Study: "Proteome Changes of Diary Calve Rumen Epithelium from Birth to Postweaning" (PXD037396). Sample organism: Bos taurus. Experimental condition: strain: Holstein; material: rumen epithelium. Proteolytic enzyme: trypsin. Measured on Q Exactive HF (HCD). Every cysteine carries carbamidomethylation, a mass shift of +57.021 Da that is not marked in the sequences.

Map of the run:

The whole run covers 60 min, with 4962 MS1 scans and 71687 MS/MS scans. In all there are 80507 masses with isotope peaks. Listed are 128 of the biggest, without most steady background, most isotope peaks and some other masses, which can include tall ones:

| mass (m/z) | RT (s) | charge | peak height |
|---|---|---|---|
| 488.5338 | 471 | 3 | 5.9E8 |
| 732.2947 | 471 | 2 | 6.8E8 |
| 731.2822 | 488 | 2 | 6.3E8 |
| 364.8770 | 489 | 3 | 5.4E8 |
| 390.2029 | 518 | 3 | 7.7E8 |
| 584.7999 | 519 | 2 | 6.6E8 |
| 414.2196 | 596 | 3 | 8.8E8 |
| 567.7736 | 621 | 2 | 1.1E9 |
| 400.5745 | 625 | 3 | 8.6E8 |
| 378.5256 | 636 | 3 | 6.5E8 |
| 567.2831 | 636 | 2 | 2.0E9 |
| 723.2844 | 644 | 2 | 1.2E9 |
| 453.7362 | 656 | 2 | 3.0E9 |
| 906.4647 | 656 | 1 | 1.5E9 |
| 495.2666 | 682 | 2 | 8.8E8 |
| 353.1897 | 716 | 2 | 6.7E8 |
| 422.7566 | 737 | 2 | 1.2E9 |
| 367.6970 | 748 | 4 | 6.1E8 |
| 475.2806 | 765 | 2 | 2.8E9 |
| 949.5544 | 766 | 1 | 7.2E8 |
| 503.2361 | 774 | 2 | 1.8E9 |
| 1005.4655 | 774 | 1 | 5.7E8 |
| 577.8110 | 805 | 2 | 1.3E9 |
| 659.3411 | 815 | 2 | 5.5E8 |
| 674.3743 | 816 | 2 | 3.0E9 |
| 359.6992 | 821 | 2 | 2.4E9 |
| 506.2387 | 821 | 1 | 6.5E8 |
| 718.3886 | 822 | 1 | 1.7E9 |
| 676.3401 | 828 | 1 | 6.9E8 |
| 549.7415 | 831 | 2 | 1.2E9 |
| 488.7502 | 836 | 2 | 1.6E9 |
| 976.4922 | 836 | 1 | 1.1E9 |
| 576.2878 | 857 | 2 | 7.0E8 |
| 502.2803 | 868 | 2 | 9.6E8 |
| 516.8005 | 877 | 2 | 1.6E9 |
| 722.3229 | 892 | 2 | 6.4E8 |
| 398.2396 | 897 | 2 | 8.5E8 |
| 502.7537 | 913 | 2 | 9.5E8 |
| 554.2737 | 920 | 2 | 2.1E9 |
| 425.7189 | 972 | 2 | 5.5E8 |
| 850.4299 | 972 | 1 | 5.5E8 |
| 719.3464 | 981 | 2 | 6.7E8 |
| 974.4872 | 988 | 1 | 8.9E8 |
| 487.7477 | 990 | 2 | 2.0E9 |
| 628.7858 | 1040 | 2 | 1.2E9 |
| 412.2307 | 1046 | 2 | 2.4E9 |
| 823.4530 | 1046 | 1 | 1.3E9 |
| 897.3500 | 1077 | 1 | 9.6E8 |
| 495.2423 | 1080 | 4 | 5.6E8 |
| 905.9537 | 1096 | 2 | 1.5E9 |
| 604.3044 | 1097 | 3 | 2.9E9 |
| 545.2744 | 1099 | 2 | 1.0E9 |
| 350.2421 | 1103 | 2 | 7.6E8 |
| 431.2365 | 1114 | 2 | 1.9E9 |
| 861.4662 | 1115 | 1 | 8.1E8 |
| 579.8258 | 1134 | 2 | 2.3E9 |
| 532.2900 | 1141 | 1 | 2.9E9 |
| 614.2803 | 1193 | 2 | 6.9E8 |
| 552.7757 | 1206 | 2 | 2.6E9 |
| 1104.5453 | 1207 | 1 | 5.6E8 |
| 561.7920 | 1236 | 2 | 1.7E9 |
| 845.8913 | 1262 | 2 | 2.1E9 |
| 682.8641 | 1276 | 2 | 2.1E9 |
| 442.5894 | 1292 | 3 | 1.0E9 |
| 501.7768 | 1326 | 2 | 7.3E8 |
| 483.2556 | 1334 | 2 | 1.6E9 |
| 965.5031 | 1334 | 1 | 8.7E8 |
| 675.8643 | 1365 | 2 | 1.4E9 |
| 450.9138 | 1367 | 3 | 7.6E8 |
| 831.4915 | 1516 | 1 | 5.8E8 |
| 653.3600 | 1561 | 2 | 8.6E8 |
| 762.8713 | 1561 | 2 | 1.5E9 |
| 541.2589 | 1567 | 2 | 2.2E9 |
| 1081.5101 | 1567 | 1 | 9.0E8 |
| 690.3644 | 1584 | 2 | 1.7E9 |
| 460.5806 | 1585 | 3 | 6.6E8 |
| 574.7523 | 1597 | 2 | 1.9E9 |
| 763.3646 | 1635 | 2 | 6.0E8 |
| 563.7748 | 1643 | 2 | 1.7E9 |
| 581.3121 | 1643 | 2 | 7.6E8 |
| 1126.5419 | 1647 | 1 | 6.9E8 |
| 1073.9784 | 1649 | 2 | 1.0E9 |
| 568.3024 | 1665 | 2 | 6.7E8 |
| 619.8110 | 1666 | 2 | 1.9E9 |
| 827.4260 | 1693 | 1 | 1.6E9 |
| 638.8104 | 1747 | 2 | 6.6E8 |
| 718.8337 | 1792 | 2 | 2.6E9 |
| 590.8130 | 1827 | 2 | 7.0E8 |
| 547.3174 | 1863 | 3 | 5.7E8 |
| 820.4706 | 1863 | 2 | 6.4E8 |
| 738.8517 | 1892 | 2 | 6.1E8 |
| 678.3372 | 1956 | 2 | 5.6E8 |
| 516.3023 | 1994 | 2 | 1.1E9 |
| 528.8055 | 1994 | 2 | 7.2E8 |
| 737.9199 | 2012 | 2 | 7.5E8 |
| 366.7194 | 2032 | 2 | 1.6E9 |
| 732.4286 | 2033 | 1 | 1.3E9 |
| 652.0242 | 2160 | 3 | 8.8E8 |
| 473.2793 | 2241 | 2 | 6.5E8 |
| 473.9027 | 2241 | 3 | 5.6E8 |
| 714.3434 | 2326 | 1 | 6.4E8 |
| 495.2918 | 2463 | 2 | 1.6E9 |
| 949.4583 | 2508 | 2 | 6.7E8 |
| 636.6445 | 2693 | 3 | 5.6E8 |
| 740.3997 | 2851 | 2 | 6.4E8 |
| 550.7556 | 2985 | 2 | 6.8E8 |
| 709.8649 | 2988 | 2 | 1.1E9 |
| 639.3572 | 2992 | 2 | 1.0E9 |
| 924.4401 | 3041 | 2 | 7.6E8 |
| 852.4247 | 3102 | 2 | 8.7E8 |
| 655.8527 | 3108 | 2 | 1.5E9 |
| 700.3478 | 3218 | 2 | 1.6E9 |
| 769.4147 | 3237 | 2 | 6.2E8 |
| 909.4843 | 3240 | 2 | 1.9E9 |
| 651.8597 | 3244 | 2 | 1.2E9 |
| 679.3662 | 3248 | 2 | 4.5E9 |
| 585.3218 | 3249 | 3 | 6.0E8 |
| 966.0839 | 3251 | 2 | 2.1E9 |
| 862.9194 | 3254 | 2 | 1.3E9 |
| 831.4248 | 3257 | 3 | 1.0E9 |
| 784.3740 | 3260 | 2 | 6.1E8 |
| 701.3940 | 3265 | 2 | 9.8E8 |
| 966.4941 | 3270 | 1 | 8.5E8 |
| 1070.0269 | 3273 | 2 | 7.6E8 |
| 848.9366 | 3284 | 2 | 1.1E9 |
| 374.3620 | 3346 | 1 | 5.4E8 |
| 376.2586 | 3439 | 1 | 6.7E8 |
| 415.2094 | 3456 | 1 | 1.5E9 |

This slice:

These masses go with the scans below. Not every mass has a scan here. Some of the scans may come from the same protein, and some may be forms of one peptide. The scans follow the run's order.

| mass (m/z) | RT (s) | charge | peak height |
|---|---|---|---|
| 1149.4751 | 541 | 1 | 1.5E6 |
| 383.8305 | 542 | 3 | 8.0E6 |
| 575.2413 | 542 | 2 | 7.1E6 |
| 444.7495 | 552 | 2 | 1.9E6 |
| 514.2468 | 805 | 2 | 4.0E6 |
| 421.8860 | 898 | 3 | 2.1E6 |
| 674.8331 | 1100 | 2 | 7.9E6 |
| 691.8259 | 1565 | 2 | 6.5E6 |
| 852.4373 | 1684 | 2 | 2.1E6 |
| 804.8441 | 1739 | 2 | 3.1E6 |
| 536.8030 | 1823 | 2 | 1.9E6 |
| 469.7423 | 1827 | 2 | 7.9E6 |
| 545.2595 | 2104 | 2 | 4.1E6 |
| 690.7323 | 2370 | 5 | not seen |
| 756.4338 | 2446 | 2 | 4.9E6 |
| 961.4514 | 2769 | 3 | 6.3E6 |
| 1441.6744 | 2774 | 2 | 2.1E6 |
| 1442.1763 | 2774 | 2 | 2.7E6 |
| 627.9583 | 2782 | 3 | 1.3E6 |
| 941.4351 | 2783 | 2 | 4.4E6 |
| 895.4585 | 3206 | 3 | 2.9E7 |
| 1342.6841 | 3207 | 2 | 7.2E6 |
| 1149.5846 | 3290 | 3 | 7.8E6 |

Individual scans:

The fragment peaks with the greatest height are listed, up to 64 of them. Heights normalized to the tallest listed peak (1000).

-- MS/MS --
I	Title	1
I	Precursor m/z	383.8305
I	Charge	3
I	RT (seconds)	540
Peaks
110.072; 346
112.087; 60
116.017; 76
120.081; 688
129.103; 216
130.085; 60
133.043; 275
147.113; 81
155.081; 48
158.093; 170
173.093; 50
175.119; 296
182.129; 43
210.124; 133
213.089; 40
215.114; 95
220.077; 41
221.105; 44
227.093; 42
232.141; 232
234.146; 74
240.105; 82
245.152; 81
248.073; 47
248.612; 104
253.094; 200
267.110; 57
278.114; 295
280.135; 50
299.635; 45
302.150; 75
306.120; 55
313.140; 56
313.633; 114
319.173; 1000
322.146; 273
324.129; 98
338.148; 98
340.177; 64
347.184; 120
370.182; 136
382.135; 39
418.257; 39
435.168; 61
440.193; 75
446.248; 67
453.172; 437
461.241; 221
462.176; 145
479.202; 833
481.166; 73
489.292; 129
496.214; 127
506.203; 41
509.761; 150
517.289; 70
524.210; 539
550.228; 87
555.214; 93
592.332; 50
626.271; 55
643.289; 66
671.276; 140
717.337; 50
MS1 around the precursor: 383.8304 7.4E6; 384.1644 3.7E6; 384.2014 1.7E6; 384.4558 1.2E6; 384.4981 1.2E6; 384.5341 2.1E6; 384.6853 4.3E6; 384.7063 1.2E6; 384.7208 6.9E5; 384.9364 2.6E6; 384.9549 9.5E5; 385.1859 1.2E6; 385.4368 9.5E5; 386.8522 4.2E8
Peak labels: y1 +R = 175.119, y2 +G = 232.141, y3 +S = 319.173, y4 +C = 479.202, y4(2+) = 240.105, y5 +F = 626.271, b3 +AEH = 338.148, b4 +D = 453.172, b4(2+) = 227.093, b5 +A = 524.210, b6 +F = 671.276, y1-17 = 158.093, y2-17 = 215.114, y3-17 = 302.150, y4-17 = 462.176, b5-18 = 506.203, a2 = 173.093, a5 = 496.214, internal HD = 253.094, internal EH = 267.110, internal HDA = 324.129, internal EHD = 382.135, imm(H) = 110.072, imm(R-17) = 112.087, imm(F) = 120.081, imm(C(cam)) = 133.043
Proposed sequence: AEHDAFCSGR, probability 0.99
Protein: Periplakin (PPL, F1N2K8)

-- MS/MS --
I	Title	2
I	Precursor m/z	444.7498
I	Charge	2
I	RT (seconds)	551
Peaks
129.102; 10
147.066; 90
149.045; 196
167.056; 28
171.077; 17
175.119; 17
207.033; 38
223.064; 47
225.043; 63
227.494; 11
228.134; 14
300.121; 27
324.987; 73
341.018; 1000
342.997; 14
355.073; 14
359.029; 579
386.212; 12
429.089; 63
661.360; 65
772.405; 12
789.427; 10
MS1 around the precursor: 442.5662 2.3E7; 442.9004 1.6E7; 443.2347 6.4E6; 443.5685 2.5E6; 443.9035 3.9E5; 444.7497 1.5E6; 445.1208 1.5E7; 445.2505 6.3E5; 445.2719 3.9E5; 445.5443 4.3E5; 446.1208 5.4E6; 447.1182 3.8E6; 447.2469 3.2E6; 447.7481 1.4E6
Peak labels: y1 +R = 175.119, y6 = 661.360, y7 +Q = 789.427, b2 +VQ = 228.134, y7-17 = 772.405, y7-18(2+) = 386.212
Proposed sequence: VQSLQSAR, probability 0.50; else VQQSLGTR, probability 0.40
More than one peptide fits the precursor and some of the fragments.
Protein: Periplakin (PPL, F1N2K8), if the peptide is right

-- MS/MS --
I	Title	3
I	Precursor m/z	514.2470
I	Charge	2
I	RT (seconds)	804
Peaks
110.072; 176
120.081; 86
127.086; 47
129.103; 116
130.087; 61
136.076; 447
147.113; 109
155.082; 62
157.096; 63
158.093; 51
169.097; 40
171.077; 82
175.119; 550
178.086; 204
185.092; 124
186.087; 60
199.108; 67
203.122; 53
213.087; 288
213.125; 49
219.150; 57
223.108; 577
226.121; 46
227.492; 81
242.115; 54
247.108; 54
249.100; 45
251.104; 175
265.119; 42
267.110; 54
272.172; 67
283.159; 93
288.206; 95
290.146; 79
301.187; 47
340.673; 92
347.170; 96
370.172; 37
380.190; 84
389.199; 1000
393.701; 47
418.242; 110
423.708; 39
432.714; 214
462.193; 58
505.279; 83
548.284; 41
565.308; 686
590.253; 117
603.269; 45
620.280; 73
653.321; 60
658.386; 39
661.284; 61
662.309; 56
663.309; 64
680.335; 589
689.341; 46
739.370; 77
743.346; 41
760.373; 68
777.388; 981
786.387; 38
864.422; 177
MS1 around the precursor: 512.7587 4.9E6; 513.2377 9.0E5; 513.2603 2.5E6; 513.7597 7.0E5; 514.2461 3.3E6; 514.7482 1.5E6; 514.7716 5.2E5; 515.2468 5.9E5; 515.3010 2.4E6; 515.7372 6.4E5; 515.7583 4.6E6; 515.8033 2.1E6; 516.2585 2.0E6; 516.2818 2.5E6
Peak labels: y1 +R = 175.119, y2 +D = 290.146, y3 +K = 418.242, y4 +F = 565.308, y4(2+) = 283.159, y5 +D = 680.335, y5(2+) = 340.673, y6 +P = 777.388, y6(2+) = 389.199, y7 +S = 864.422, y7(2+) = 432.714, b2 +YS = 251.104, y1-17 = 158.093, y4-17 = 548.284, y5-17 = 663.309, y6-18(2+) = 380.190, y7-18(2+) = 423.708, a2 = 223.108, internal SP-28 = 157.096, internal SP = 185.092, internal PD = 213.087, imm(F) = 120.081, imm(Y) = 136.076
Proposed sequence: YSPDFKDR, probability 0.99
Protein: Periplakin (PPL, F1N2K8)

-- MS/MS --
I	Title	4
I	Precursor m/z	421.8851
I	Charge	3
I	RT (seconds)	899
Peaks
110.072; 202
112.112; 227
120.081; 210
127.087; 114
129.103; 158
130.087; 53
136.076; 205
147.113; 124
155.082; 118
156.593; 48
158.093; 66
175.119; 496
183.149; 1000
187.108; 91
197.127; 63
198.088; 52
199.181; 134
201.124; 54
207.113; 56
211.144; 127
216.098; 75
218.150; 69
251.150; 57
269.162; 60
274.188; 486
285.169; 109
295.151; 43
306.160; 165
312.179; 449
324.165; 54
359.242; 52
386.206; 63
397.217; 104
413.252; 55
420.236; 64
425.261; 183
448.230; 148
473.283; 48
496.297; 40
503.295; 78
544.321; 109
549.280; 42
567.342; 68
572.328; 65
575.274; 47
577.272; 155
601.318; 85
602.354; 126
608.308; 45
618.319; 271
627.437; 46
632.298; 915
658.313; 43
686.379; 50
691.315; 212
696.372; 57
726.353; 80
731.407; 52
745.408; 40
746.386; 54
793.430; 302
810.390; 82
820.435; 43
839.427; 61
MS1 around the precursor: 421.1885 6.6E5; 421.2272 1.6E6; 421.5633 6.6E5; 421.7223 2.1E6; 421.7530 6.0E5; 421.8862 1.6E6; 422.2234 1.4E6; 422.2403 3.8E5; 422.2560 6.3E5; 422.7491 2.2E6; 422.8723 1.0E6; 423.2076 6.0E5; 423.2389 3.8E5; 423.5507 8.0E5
Peak labels: y1 +R = 175.119, y2 +H = 312.179, y2(2+) = 156.593, y3 +I = 425.261, y4 +F = 572.328, y5 +N = 686.379, b2 +RQ = 285.169, b3 +Y = 448.230, b4 +E = 577.272, b5 +N = 691.315, y1-17 = 158.093, y2-17 = 295.151, a3 = 420.236, a4 = 549.280, imm(H) = 110.072, imm(F) = 120.081, imm(Y) = 136.076
Proposed sequence: RQYENFIHR selected as M+1, probability 0.99
Protein: Periplakin (PPL, F1N2K8)

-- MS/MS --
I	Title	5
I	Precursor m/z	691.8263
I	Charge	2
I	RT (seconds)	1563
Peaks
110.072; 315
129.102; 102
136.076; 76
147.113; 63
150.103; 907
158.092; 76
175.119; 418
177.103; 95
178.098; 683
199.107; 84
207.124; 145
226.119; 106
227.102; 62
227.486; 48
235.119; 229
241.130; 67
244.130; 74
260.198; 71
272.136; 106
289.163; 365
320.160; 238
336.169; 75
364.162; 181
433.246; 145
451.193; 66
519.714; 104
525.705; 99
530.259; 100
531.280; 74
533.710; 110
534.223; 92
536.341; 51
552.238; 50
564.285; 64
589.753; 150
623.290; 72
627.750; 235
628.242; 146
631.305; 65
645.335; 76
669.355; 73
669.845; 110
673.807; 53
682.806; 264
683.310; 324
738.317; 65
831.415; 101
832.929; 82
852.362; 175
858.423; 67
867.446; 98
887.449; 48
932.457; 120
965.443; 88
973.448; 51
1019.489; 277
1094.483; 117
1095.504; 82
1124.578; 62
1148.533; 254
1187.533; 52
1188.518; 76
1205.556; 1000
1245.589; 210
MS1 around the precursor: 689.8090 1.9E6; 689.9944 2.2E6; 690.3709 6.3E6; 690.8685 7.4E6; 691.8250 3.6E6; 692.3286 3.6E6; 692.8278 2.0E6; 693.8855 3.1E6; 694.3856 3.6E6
Peak labels: y1 +R = 175.119, y9 = 1019.489, y10 +Q(+0.98) = 1148.533, y11 +P = 1245.589, y11(2+) = 623.290, b2 +HP = 235.119, b3 +Q(+0.98) = 364.162, y1-17 = 158.092, a2 = 207.124, a3 = 336.169, p-18(2+) = 682.806, p-17(2+) = 683.310, imm(H) = 110.072
Proposed sequence: HPQ(+0.98)GDMIAEDIR, probability 0.35
Protein: Periplakin (PPL, F1N2K8), if the peptide is right

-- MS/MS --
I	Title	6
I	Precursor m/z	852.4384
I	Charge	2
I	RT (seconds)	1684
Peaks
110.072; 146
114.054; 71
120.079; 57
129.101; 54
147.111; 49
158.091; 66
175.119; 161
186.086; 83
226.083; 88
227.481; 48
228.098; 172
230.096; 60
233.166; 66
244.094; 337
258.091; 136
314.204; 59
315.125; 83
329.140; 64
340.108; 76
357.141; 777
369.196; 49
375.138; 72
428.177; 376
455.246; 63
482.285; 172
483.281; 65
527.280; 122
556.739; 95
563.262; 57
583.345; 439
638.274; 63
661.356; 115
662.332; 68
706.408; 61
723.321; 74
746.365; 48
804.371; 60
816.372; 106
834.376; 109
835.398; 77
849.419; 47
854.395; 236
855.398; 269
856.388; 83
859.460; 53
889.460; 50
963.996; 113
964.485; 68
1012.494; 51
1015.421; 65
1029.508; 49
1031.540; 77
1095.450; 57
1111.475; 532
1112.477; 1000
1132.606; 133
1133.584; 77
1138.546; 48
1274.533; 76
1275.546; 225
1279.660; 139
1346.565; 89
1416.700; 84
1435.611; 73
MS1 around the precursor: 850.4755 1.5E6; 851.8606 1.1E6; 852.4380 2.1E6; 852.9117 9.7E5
Peak labels: y1 +K = 147.111, y5 = 563.262, y6 +V = 662.332, y8 +NI = 889.460, b2 +NA = 186.086, y1-18 = 129.101, a2 = 158.091
Proposed sequence: NADQVERNIVDTEAK selected as M+2, probability 0.35
Protein: Periplakin (PPL, F1N2K8), if the peptide is right

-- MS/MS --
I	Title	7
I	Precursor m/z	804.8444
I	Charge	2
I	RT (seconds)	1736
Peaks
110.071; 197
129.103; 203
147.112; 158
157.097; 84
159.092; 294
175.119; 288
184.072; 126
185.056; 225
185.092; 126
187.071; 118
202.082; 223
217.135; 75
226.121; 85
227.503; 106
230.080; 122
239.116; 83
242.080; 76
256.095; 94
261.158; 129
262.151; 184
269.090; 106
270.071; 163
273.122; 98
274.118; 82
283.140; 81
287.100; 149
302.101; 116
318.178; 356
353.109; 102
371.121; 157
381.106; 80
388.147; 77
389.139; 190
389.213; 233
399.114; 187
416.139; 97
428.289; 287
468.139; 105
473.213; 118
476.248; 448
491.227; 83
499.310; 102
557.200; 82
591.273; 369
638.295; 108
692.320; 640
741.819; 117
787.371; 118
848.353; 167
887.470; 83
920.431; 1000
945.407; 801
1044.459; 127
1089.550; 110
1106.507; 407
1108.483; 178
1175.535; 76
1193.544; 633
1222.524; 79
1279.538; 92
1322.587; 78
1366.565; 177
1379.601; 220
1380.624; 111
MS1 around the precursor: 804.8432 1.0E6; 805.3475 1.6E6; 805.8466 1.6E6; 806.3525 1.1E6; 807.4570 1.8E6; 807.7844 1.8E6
Peak labels: y1 +K = 147.112, y2 +N = 261.158, y3 +G = 318.178, y4 +A = 389.213, y5 +S = 476.248, y6 +D = 591.273, y7 +T = 692.320, y9 +DL = 920.431, y10 +W = 1106.507, y11 +S = 1193.544, y12 +E = 1322.587, y13 +G = 1379.601, b2 +NN(+0.98) = 230.080, b3 +G = 287.100, b4 +E = 416.139, y1-18 = 129.103, y11-18 = 1175.535, b3-18 = 269.090, b3-17 = 270.071, b4-17 = 399.114, a2 = 202.082, a4 = 388.147, internal GE = 187.071, internal SW = 274.118, imm(W) = 159.092
Proposed sequence: NN(+0.98)GESWDLTDSAGNK, probability 0.95
Protein: Periplakin (PPL, F1N2K8)

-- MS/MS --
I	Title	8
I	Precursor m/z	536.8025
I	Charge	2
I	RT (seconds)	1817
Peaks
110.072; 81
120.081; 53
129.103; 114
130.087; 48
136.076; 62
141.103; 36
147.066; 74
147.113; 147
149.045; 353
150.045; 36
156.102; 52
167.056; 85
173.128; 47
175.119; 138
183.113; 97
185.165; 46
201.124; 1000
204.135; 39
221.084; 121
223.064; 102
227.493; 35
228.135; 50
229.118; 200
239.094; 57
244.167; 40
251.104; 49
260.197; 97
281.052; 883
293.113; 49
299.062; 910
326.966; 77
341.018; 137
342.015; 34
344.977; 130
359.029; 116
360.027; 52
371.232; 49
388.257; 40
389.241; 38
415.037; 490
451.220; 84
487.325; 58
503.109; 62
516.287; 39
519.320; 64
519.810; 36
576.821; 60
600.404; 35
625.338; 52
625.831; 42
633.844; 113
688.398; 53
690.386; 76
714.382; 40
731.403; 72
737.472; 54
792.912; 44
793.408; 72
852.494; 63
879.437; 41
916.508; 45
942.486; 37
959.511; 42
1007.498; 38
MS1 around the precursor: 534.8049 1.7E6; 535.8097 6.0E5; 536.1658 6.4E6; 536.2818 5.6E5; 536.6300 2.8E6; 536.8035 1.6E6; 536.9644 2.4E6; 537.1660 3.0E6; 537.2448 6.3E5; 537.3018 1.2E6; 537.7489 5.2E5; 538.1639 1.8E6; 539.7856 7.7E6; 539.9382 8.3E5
Peak labels: y1 +K = 147.113, y3 +LE = 389.241, y6 +ANR(+0.98) = 731.403, y8 +DI = 959.511, b2 +LD = 229.118, y1-18 = 129.103, y1-17 = 130.087, y3-18 = 371.232, y6-17 = 714.382, y8-17 = 942.486, a2 = 201.124
Proposed sequence: LDIANR(+0.98)LEK, probability 0.50; else LDIAN(+0.98)RLEK, probability 0.10
Same sequence; the site is what is uncertain.
Protein: Periplakin (PPL, F1N2K8), if the peptide is right

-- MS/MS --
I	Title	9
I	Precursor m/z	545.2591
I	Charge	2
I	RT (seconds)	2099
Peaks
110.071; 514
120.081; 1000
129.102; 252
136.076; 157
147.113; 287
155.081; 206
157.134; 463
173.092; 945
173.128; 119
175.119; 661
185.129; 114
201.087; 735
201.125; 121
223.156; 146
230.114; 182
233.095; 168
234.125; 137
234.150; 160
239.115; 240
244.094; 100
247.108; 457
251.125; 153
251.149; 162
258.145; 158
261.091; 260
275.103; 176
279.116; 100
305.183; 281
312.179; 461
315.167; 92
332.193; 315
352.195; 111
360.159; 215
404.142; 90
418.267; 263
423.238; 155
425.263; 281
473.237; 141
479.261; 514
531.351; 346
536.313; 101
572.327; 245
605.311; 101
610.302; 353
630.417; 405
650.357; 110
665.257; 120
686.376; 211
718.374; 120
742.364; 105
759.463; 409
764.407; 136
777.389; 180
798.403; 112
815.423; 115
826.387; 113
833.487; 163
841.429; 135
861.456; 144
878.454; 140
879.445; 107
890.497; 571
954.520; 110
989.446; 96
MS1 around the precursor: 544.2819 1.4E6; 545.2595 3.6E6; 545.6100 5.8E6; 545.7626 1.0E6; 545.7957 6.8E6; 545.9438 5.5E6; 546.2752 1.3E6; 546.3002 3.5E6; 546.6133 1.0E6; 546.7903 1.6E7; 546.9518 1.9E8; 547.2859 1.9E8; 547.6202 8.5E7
Peak labels: y1 +R = 175.119, y2 +H = 312.179, y3 +I = 425.263, y4 +F = 572.327, y5 +N = 686.376, y6 +E = 815.423, b2 +(-17.03)-QY = 275.103, b3 +E = 404.142, b5 +NF = 665.257, a2 = 247.108, imm(H) = 110.071, imm(F) = 120.081, imm(Y) = 136.076
Proposed sequence: (-17.03)-QYENFIHR, probability 0.99
Protein: Periplakin (PPL, F1N2K8)
Looks chimeric with: AITHLNNNFMFGQK (3+), giving y1 = 147.113, b2 = 185.129, y3 = 332.193, b4 = 423.238, y4 = 479.261, y5 = 610.302, b7 = 764.407, b8 = 878.454

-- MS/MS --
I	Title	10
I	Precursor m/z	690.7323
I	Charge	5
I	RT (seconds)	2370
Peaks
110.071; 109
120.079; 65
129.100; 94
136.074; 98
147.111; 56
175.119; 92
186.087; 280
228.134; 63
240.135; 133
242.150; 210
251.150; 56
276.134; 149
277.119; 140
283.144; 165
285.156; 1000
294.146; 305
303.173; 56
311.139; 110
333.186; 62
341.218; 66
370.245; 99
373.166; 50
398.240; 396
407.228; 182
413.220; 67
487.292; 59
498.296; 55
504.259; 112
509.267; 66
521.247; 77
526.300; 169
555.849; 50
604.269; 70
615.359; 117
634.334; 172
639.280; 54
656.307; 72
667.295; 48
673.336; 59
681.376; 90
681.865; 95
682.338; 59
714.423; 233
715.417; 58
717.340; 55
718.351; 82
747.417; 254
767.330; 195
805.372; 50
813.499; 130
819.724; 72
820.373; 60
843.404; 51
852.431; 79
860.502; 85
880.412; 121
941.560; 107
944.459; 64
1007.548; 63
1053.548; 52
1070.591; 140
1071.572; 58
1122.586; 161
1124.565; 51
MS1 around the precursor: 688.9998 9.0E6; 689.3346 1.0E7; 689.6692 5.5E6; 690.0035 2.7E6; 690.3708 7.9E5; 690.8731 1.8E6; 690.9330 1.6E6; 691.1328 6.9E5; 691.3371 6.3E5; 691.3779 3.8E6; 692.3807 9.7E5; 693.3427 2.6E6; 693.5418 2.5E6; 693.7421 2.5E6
Peak labels: y1 +K = 147.111, y2 +W = 333.186, y5 +HAD = 656.307, y22(3+) = 819.724, b2 +LH = 251.150, b6 = 639.280, b7 +Q = 767.330, b8 +L = 880.412, y1-18 = 129.100, b6-18(2+) = 311.139, imm(H) = 110.071
Proposed sequence: LHSEGDQLLAAEHPGRN(+0.98)SIEAHMEAVHADWK, probability 0.50; else LHSEGDQLLAAEHPGRNSIEAHMEAVHADWK selected as M+1, probability 0.20
The 1 Da shift has two readings: isotope or deamidation.
Protein: Periplakin (PPL, F1N2K8), if the peptide is right

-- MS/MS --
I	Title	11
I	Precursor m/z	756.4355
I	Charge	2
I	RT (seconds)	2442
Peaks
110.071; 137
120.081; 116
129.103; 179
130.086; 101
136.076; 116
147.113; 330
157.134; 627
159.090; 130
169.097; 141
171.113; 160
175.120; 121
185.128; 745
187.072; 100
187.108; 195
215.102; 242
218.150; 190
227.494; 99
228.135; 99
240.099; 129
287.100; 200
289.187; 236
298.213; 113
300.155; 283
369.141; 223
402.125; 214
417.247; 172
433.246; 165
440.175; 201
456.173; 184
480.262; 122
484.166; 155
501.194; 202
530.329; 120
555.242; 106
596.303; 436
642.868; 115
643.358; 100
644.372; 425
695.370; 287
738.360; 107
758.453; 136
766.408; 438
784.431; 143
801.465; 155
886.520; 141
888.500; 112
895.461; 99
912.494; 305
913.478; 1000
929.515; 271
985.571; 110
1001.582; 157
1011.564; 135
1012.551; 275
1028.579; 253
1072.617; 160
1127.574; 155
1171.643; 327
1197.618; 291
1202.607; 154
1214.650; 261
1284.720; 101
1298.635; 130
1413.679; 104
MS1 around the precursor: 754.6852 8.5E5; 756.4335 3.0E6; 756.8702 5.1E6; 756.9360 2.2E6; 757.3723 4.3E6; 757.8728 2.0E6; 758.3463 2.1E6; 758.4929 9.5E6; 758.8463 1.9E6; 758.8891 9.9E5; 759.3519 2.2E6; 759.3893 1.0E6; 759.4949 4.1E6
Peak labels: y1 +K = 147.113, y2 +A = 218.150, y3 +A = 289.187, y4 +Q = 417.247, y5 +L = 530.329, y6 +N = 644.372, y7 +R(+0.98) = 801.465, y8 +Q = 929.515, y9 +V = 1028.579, y11 +GE = 1214.650, b2 +AL = 185.128, b3 +L = 298.213, y1-18 = 129.103, y1-17 = 130.086, y7-17 = 784.431, y8-17 = 912.494, y9-17 = 1011.564, y11-17 = 1197.618, a2 = 157.134, internal LGE = 300.155
Proposed sequence: ALLGEVQR(+0.98)NLQAAK, probability 0.90
Protein: Periplakin (PPL, F1N2K8)

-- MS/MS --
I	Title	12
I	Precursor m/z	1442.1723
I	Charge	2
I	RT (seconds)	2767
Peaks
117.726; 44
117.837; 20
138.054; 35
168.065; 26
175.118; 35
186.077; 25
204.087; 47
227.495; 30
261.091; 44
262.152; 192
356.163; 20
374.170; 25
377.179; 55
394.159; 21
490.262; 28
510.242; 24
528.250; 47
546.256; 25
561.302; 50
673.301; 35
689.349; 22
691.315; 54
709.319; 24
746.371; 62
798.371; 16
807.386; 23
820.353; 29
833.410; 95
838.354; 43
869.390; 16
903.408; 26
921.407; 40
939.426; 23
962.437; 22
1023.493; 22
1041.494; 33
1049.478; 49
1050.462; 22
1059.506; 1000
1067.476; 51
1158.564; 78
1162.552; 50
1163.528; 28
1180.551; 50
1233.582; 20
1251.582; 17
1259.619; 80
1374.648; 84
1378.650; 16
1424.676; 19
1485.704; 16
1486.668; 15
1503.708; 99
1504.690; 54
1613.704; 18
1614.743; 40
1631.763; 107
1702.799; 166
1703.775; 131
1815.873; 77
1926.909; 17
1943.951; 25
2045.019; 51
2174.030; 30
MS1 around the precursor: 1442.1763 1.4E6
Peak labels: y1 +R = 175.118, y2 +S = 262.152, y3 +D = 377.179, y4 +L = 490.262, y5 +A = 561.302, y6 +Q = 689.349, y7 +G = 746.371, y8 +S = 833.410, y9 +E = 962.437, y10 +P = 1059.506, y11 +V = 1158.564, y12 +T = 1259.619, y13 +D = 1374.648, y14 +E = 1503.708, y15 +Q = 1631.763, y16 +A = 1702.799, y17 +L = 1815.873, y18 +Q = 1943.951, y19 +T = 2045.019, y20 +E = 2174.030, b2 +EM = 261.091, b3 +L = 374.170, b5 +AT = 546.256, b6 +Y = 709.319, b7 +E = 838.354, b8 +T = 939.426, b9 +Q = 1067.476, b10 +L = 1180.551, b11 +A = 1251.582, y10-18 = 1041.494, y14-18 = 1485.704, y14-17 = 1486.668, y15-17 = 1614.743, y15-18(2+) = 807.386, y18-17 = 1926.909, b3-18 = 356.163, b5-18 = 528.250, b6-18 = 691.315, b7-18 = 820.353, b8-18 = 921.407, b9-18 = 1049.478, b9-17 = 1050.462, b10-18 = 1162.552, b10-17 = 1163.528, b11-18 = 1233.582, internal TYE = 394.159
Proposed sequence: EMLATYETQLAQEDTVPESGQALDSR selected as M+1, probability 0.99
Protein: Periplakin (PPL, F1N2K8)

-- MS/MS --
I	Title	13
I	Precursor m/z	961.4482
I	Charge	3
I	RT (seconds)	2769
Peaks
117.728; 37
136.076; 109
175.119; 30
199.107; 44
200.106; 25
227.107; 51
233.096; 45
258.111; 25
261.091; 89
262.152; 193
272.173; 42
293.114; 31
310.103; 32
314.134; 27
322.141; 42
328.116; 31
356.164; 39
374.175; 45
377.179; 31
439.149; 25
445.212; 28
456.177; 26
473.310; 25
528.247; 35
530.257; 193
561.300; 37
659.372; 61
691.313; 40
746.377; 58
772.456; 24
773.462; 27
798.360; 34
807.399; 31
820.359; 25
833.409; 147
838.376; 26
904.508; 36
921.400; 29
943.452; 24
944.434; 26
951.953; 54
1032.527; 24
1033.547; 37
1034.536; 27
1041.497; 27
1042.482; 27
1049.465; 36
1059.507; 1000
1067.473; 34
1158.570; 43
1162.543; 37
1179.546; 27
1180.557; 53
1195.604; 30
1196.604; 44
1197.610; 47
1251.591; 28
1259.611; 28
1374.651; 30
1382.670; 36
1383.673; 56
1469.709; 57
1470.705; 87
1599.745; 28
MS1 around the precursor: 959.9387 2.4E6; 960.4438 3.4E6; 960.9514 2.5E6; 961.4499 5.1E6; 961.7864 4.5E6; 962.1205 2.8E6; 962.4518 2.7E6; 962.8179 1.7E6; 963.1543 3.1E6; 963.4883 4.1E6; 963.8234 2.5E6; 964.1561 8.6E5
Peak labels: y1 +R = 175.119, y2 +S = 262.152, y3 +D = 377.179, y5 +AL = 561.300, y7 +GQ = 746.377, y8 +S = 833.409, y10 +PE = 1059.507, y10(2+) = 530.257, y11 +V = 1158.570, y12 +T = 1259.611, y13 +D = 1374.651, b2 +EM = 261.091, b3 +L = 374.175, b4 +A = 445.212, b9 = 1067.473, b10 +L = 1180.557, b11 +A = 1251.591, y9-18 = 944.434, y10-18 = 1041.497, y10-17 = 1042.482, b3-18 = 356.164, b5-18 = 528.247, b6-18 = 691.313, b7-18 = 820.359, b8-18 = 921.400, b9-18 = 1049.465, b10-18 = 1162.543, a2 = 233.096, internal QE = 258.111, internal YE = 293.114, internal PES = 314.134, imm(Y) = 136.076
Proposed sequence: EMLATYETQLAQEDTVPESGQALDSR, probability 0.99
Protein: Periplakin (PPL, F1N2K8)
Looks chimeric with: TGYESGEYEMLGEGLGVK (2+), giving b3 = 322.141, y5 = 473.310, y7 = 659.372, y8 = 772.456, y11 = 1195.604

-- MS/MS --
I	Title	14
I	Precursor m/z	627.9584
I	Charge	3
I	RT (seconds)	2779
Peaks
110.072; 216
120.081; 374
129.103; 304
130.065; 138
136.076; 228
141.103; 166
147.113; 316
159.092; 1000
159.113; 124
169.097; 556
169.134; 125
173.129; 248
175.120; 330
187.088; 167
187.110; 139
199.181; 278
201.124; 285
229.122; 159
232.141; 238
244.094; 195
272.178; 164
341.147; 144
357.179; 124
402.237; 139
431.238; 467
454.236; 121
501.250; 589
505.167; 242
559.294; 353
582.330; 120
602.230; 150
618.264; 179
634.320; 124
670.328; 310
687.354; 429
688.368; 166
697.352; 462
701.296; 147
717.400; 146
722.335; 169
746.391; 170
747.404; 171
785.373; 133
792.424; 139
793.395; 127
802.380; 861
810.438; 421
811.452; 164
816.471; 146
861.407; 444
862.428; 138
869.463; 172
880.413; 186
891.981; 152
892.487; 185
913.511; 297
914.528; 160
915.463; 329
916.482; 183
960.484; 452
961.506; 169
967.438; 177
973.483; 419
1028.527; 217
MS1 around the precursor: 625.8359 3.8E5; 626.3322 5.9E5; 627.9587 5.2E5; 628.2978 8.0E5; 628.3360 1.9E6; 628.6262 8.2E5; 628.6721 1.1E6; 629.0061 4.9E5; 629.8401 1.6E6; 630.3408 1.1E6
Peak labels: y1 +R = 175.120, y2 +G = 232.141, y4 +AQ = 431.238, y5 +Q = 559.294, y6 +Q = 687.354, y7 +D = 802.380, y8 +L = 915.463, y14(2+) = 861.407, b4 = 505.167, b5 +L = 618.264, y6-17 = 670.328, internal NEL = 357.179, imm(Y) = 136.076, imm(W) = 159.092
Proposed sequence: CTNELYWLDQQAQGR, probability 0.99
Protein: Periplakin (PPL, F1N2K8)

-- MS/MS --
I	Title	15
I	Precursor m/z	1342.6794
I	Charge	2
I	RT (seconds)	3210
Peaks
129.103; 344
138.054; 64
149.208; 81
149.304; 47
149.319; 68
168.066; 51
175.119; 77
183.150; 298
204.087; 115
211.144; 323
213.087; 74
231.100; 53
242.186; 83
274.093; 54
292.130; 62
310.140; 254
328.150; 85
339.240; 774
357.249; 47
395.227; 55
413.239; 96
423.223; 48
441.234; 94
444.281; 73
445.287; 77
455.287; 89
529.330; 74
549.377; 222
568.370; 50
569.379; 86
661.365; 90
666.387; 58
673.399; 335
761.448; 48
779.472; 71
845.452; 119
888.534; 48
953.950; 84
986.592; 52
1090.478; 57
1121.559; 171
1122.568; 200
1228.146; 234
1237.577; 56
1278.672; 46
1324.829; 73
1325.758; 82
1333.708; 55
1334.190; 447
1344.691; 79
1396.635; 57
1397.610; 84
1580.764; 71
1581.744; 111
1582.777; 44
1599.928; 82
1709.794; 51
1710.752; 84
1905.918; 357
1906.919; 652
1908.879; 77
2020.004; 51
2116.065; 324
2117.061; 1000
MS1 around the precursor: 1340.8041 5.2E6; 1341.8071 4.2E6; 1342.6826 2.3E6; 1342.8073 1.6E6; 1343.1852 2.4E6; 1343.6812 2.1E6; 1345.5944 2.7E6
Peak labels: y1 +R = 175.119, y6 = 673.399, y8 +GD = 845.452, y10 +FE = 1121.559, y12 +CD = 1396.635, y14 +AL = 1580.764, y15 +E = 1709.794, y17 +PV = 1905.918, y19 +PI = 2116.065, y20(2+) +K = 1122.568, b2 +ET = 231.100, b3 +P = 328.150, b4 +L = 441.234, b6 +KP = 666.387, b7 +I = 779.472, b2-18 = 213.087, b3-18 = 310.140, b4-18 = 423.223, b7-18 = 761.448, a4 = 413.239, p-18(2+) = 1333.708, p-17(2+) = 1334.190, internal PLK = 339.240, internal PLKPI = 549.377, y17+i = 1906.919
Proposed sequence: ETPLKPIPVEALCDFEGDQGLISR, probability 0.99
Protein: Periplakin (PPL, F1N2K8)

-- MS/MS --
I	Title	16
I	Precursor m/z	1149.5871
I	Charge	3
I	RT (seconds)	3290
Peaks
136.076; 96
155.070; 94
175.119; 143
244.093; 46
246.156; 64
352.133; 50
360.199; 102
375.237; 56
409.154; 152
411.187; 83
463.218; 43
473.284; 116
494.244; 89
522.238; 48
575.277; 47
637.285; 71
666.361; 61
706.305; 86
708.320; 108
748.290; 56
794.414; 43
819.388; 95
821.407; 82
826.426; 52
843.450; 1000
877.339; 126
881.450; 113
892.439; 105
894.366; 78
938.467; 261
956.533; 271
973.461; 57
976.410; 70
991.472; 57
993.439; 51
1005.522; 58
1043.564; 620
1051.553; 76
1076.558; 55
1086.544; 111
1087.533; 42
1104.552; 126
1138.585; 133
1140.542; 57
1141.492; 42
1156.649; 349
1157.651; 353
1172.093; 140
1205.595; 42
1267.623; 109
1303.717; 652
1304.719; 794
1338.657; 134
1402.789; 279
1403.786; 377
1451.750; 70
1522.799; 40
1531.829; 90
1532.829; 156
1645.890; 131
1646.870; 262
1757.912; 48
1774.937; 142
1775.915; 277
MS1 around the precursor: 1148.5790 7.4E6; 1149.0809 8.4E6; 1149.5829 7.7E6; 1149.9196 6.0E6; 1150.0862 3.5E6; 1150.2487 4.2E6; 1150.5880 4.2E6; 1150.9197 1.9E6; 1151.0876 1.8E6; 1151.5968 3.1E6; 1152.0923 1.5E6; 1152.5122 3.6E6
Peak labels: y1 +R = 175.119, y3 +SL = 375.237, y5 +YQ = 666.361, y6 +Q = 794.414, y7 +S = 881.450, y8 +G = 938.467, y9 +L = 1051.553, y10 +S = 1138.585, y11 +E = 1267.623, y12 +A = 1338.657, y13 +L = 1451.750, y14 +A = 1522.799, y22(2+) = 1172.093, b9 = 991.472, b10 +I = 1104.552, b9-18 = 973.461, b10-18 = 1086.544, a10 = 1076.558, imm(Y) = 136.076
Proposed sequence: LTAPAVCFMIPPTDPEALALAESLGSQYQSLR, probability 0.90
Protein: Periplakin (PPL, F1N2K8)
Looks chimeric with: GMYGIENEVFLSLPCILNAR (2+), giving y2 = 246.156, b3 = 352.133, y3 = 360.199, b4 = 409.154, y4 = 473.284, b5 = 522.238, y7 = 843.450, b8 = 894.366, y8 = 956.533, b9 = 993.439, y9 = 1043.564, y10 = 1156.649, y11 = 1303.717, y12 = 1402.789, y13 = 1531.829

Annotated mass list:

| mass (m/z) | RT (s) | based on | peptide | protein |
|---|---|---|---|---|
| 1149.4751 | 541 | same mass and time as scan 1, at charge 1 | AEHDAFCSGR | PPL |
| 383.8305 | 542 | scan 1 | AEHDAFCSGR | PPL |
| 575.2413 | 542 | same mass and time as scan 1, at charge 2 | AEHDAFCSGR | PPL |
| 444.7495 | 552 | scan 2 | VQSLQSAR (only a guess) | PPL, if the peptide is right |
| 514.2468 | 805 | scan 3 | YSPDFKDR | PPL |
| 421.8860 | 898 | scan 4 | RQYENFIHR selected as M+1 | PPL |
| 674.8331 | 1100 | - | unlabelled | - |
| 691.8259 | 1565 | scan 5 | HPQ(+0.98)GDMIAEDIR (only a guess) | PPL, if the peptide is right |
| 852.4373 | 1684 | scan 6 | NADQVERNIVDTEAK selected as M+2 (only a guess) | PPL, if the peptide is right |
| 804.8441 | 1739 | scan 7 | NN(+0.98)GESWDLTDSAGNK | PPL |
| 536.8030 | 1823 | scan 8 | LDIANR(+0.98)LEK (only a guess) | PPL, if the peptide is right |
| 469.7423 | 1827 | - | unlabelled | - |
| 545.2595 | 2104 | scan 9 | (-17.03)-QYENFIHR | PPL |
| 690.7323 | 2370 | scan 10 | LHSEGDQLLAAEHPGRN(+0.98)SIEAHMEAVHADWK (only a guess) | PPL, if the peptide is right |
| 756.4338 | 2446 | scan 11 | ALLGEVQR(+0.98)NLQAAK | PPL |
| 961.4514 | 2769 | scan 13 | EMLATYETQLAQEDTVPESGQALDSR | PPL |
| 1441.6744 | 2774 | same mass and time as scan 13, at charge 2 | EMLATYETQLAQEDTVPESGQALDSR | PPL |
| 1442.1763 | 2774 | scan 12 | EMLATYETQLAQEDTVPESGQALDSR selected as M+1 | PPL |
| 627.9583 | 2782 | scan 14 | CTNELYWLDQQAQGR | PPL |
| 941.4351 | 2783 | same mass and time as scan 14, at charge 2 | CTNELYWLDQQAQGR | PPL |
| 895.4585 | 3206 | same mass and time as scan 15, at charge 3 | ETPLKPIPVEALCDFEGDQGLISR | PPL |
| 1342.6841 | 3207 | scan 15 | ETPLKPIPVEALCDFEGDQGLISR | PPL |
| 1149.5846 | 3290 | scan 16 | LTAPAVCFMIPPTDPEALALAESLGSQYQSLR | PPL |

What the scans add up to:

- Scans 1, 3, 4, 7, 9, 11, 12, 13, 14, 15 and 16: 10 peptides of Periplakin (PPL, F1N2K8). These scans cover residues 333-347, 364-372, 458-465, 507-530, 539-585, 738-763, 779-792 and 842-851 of its 1871 residues. Scans 2, 5, 6, 8 and 10 may belong here too.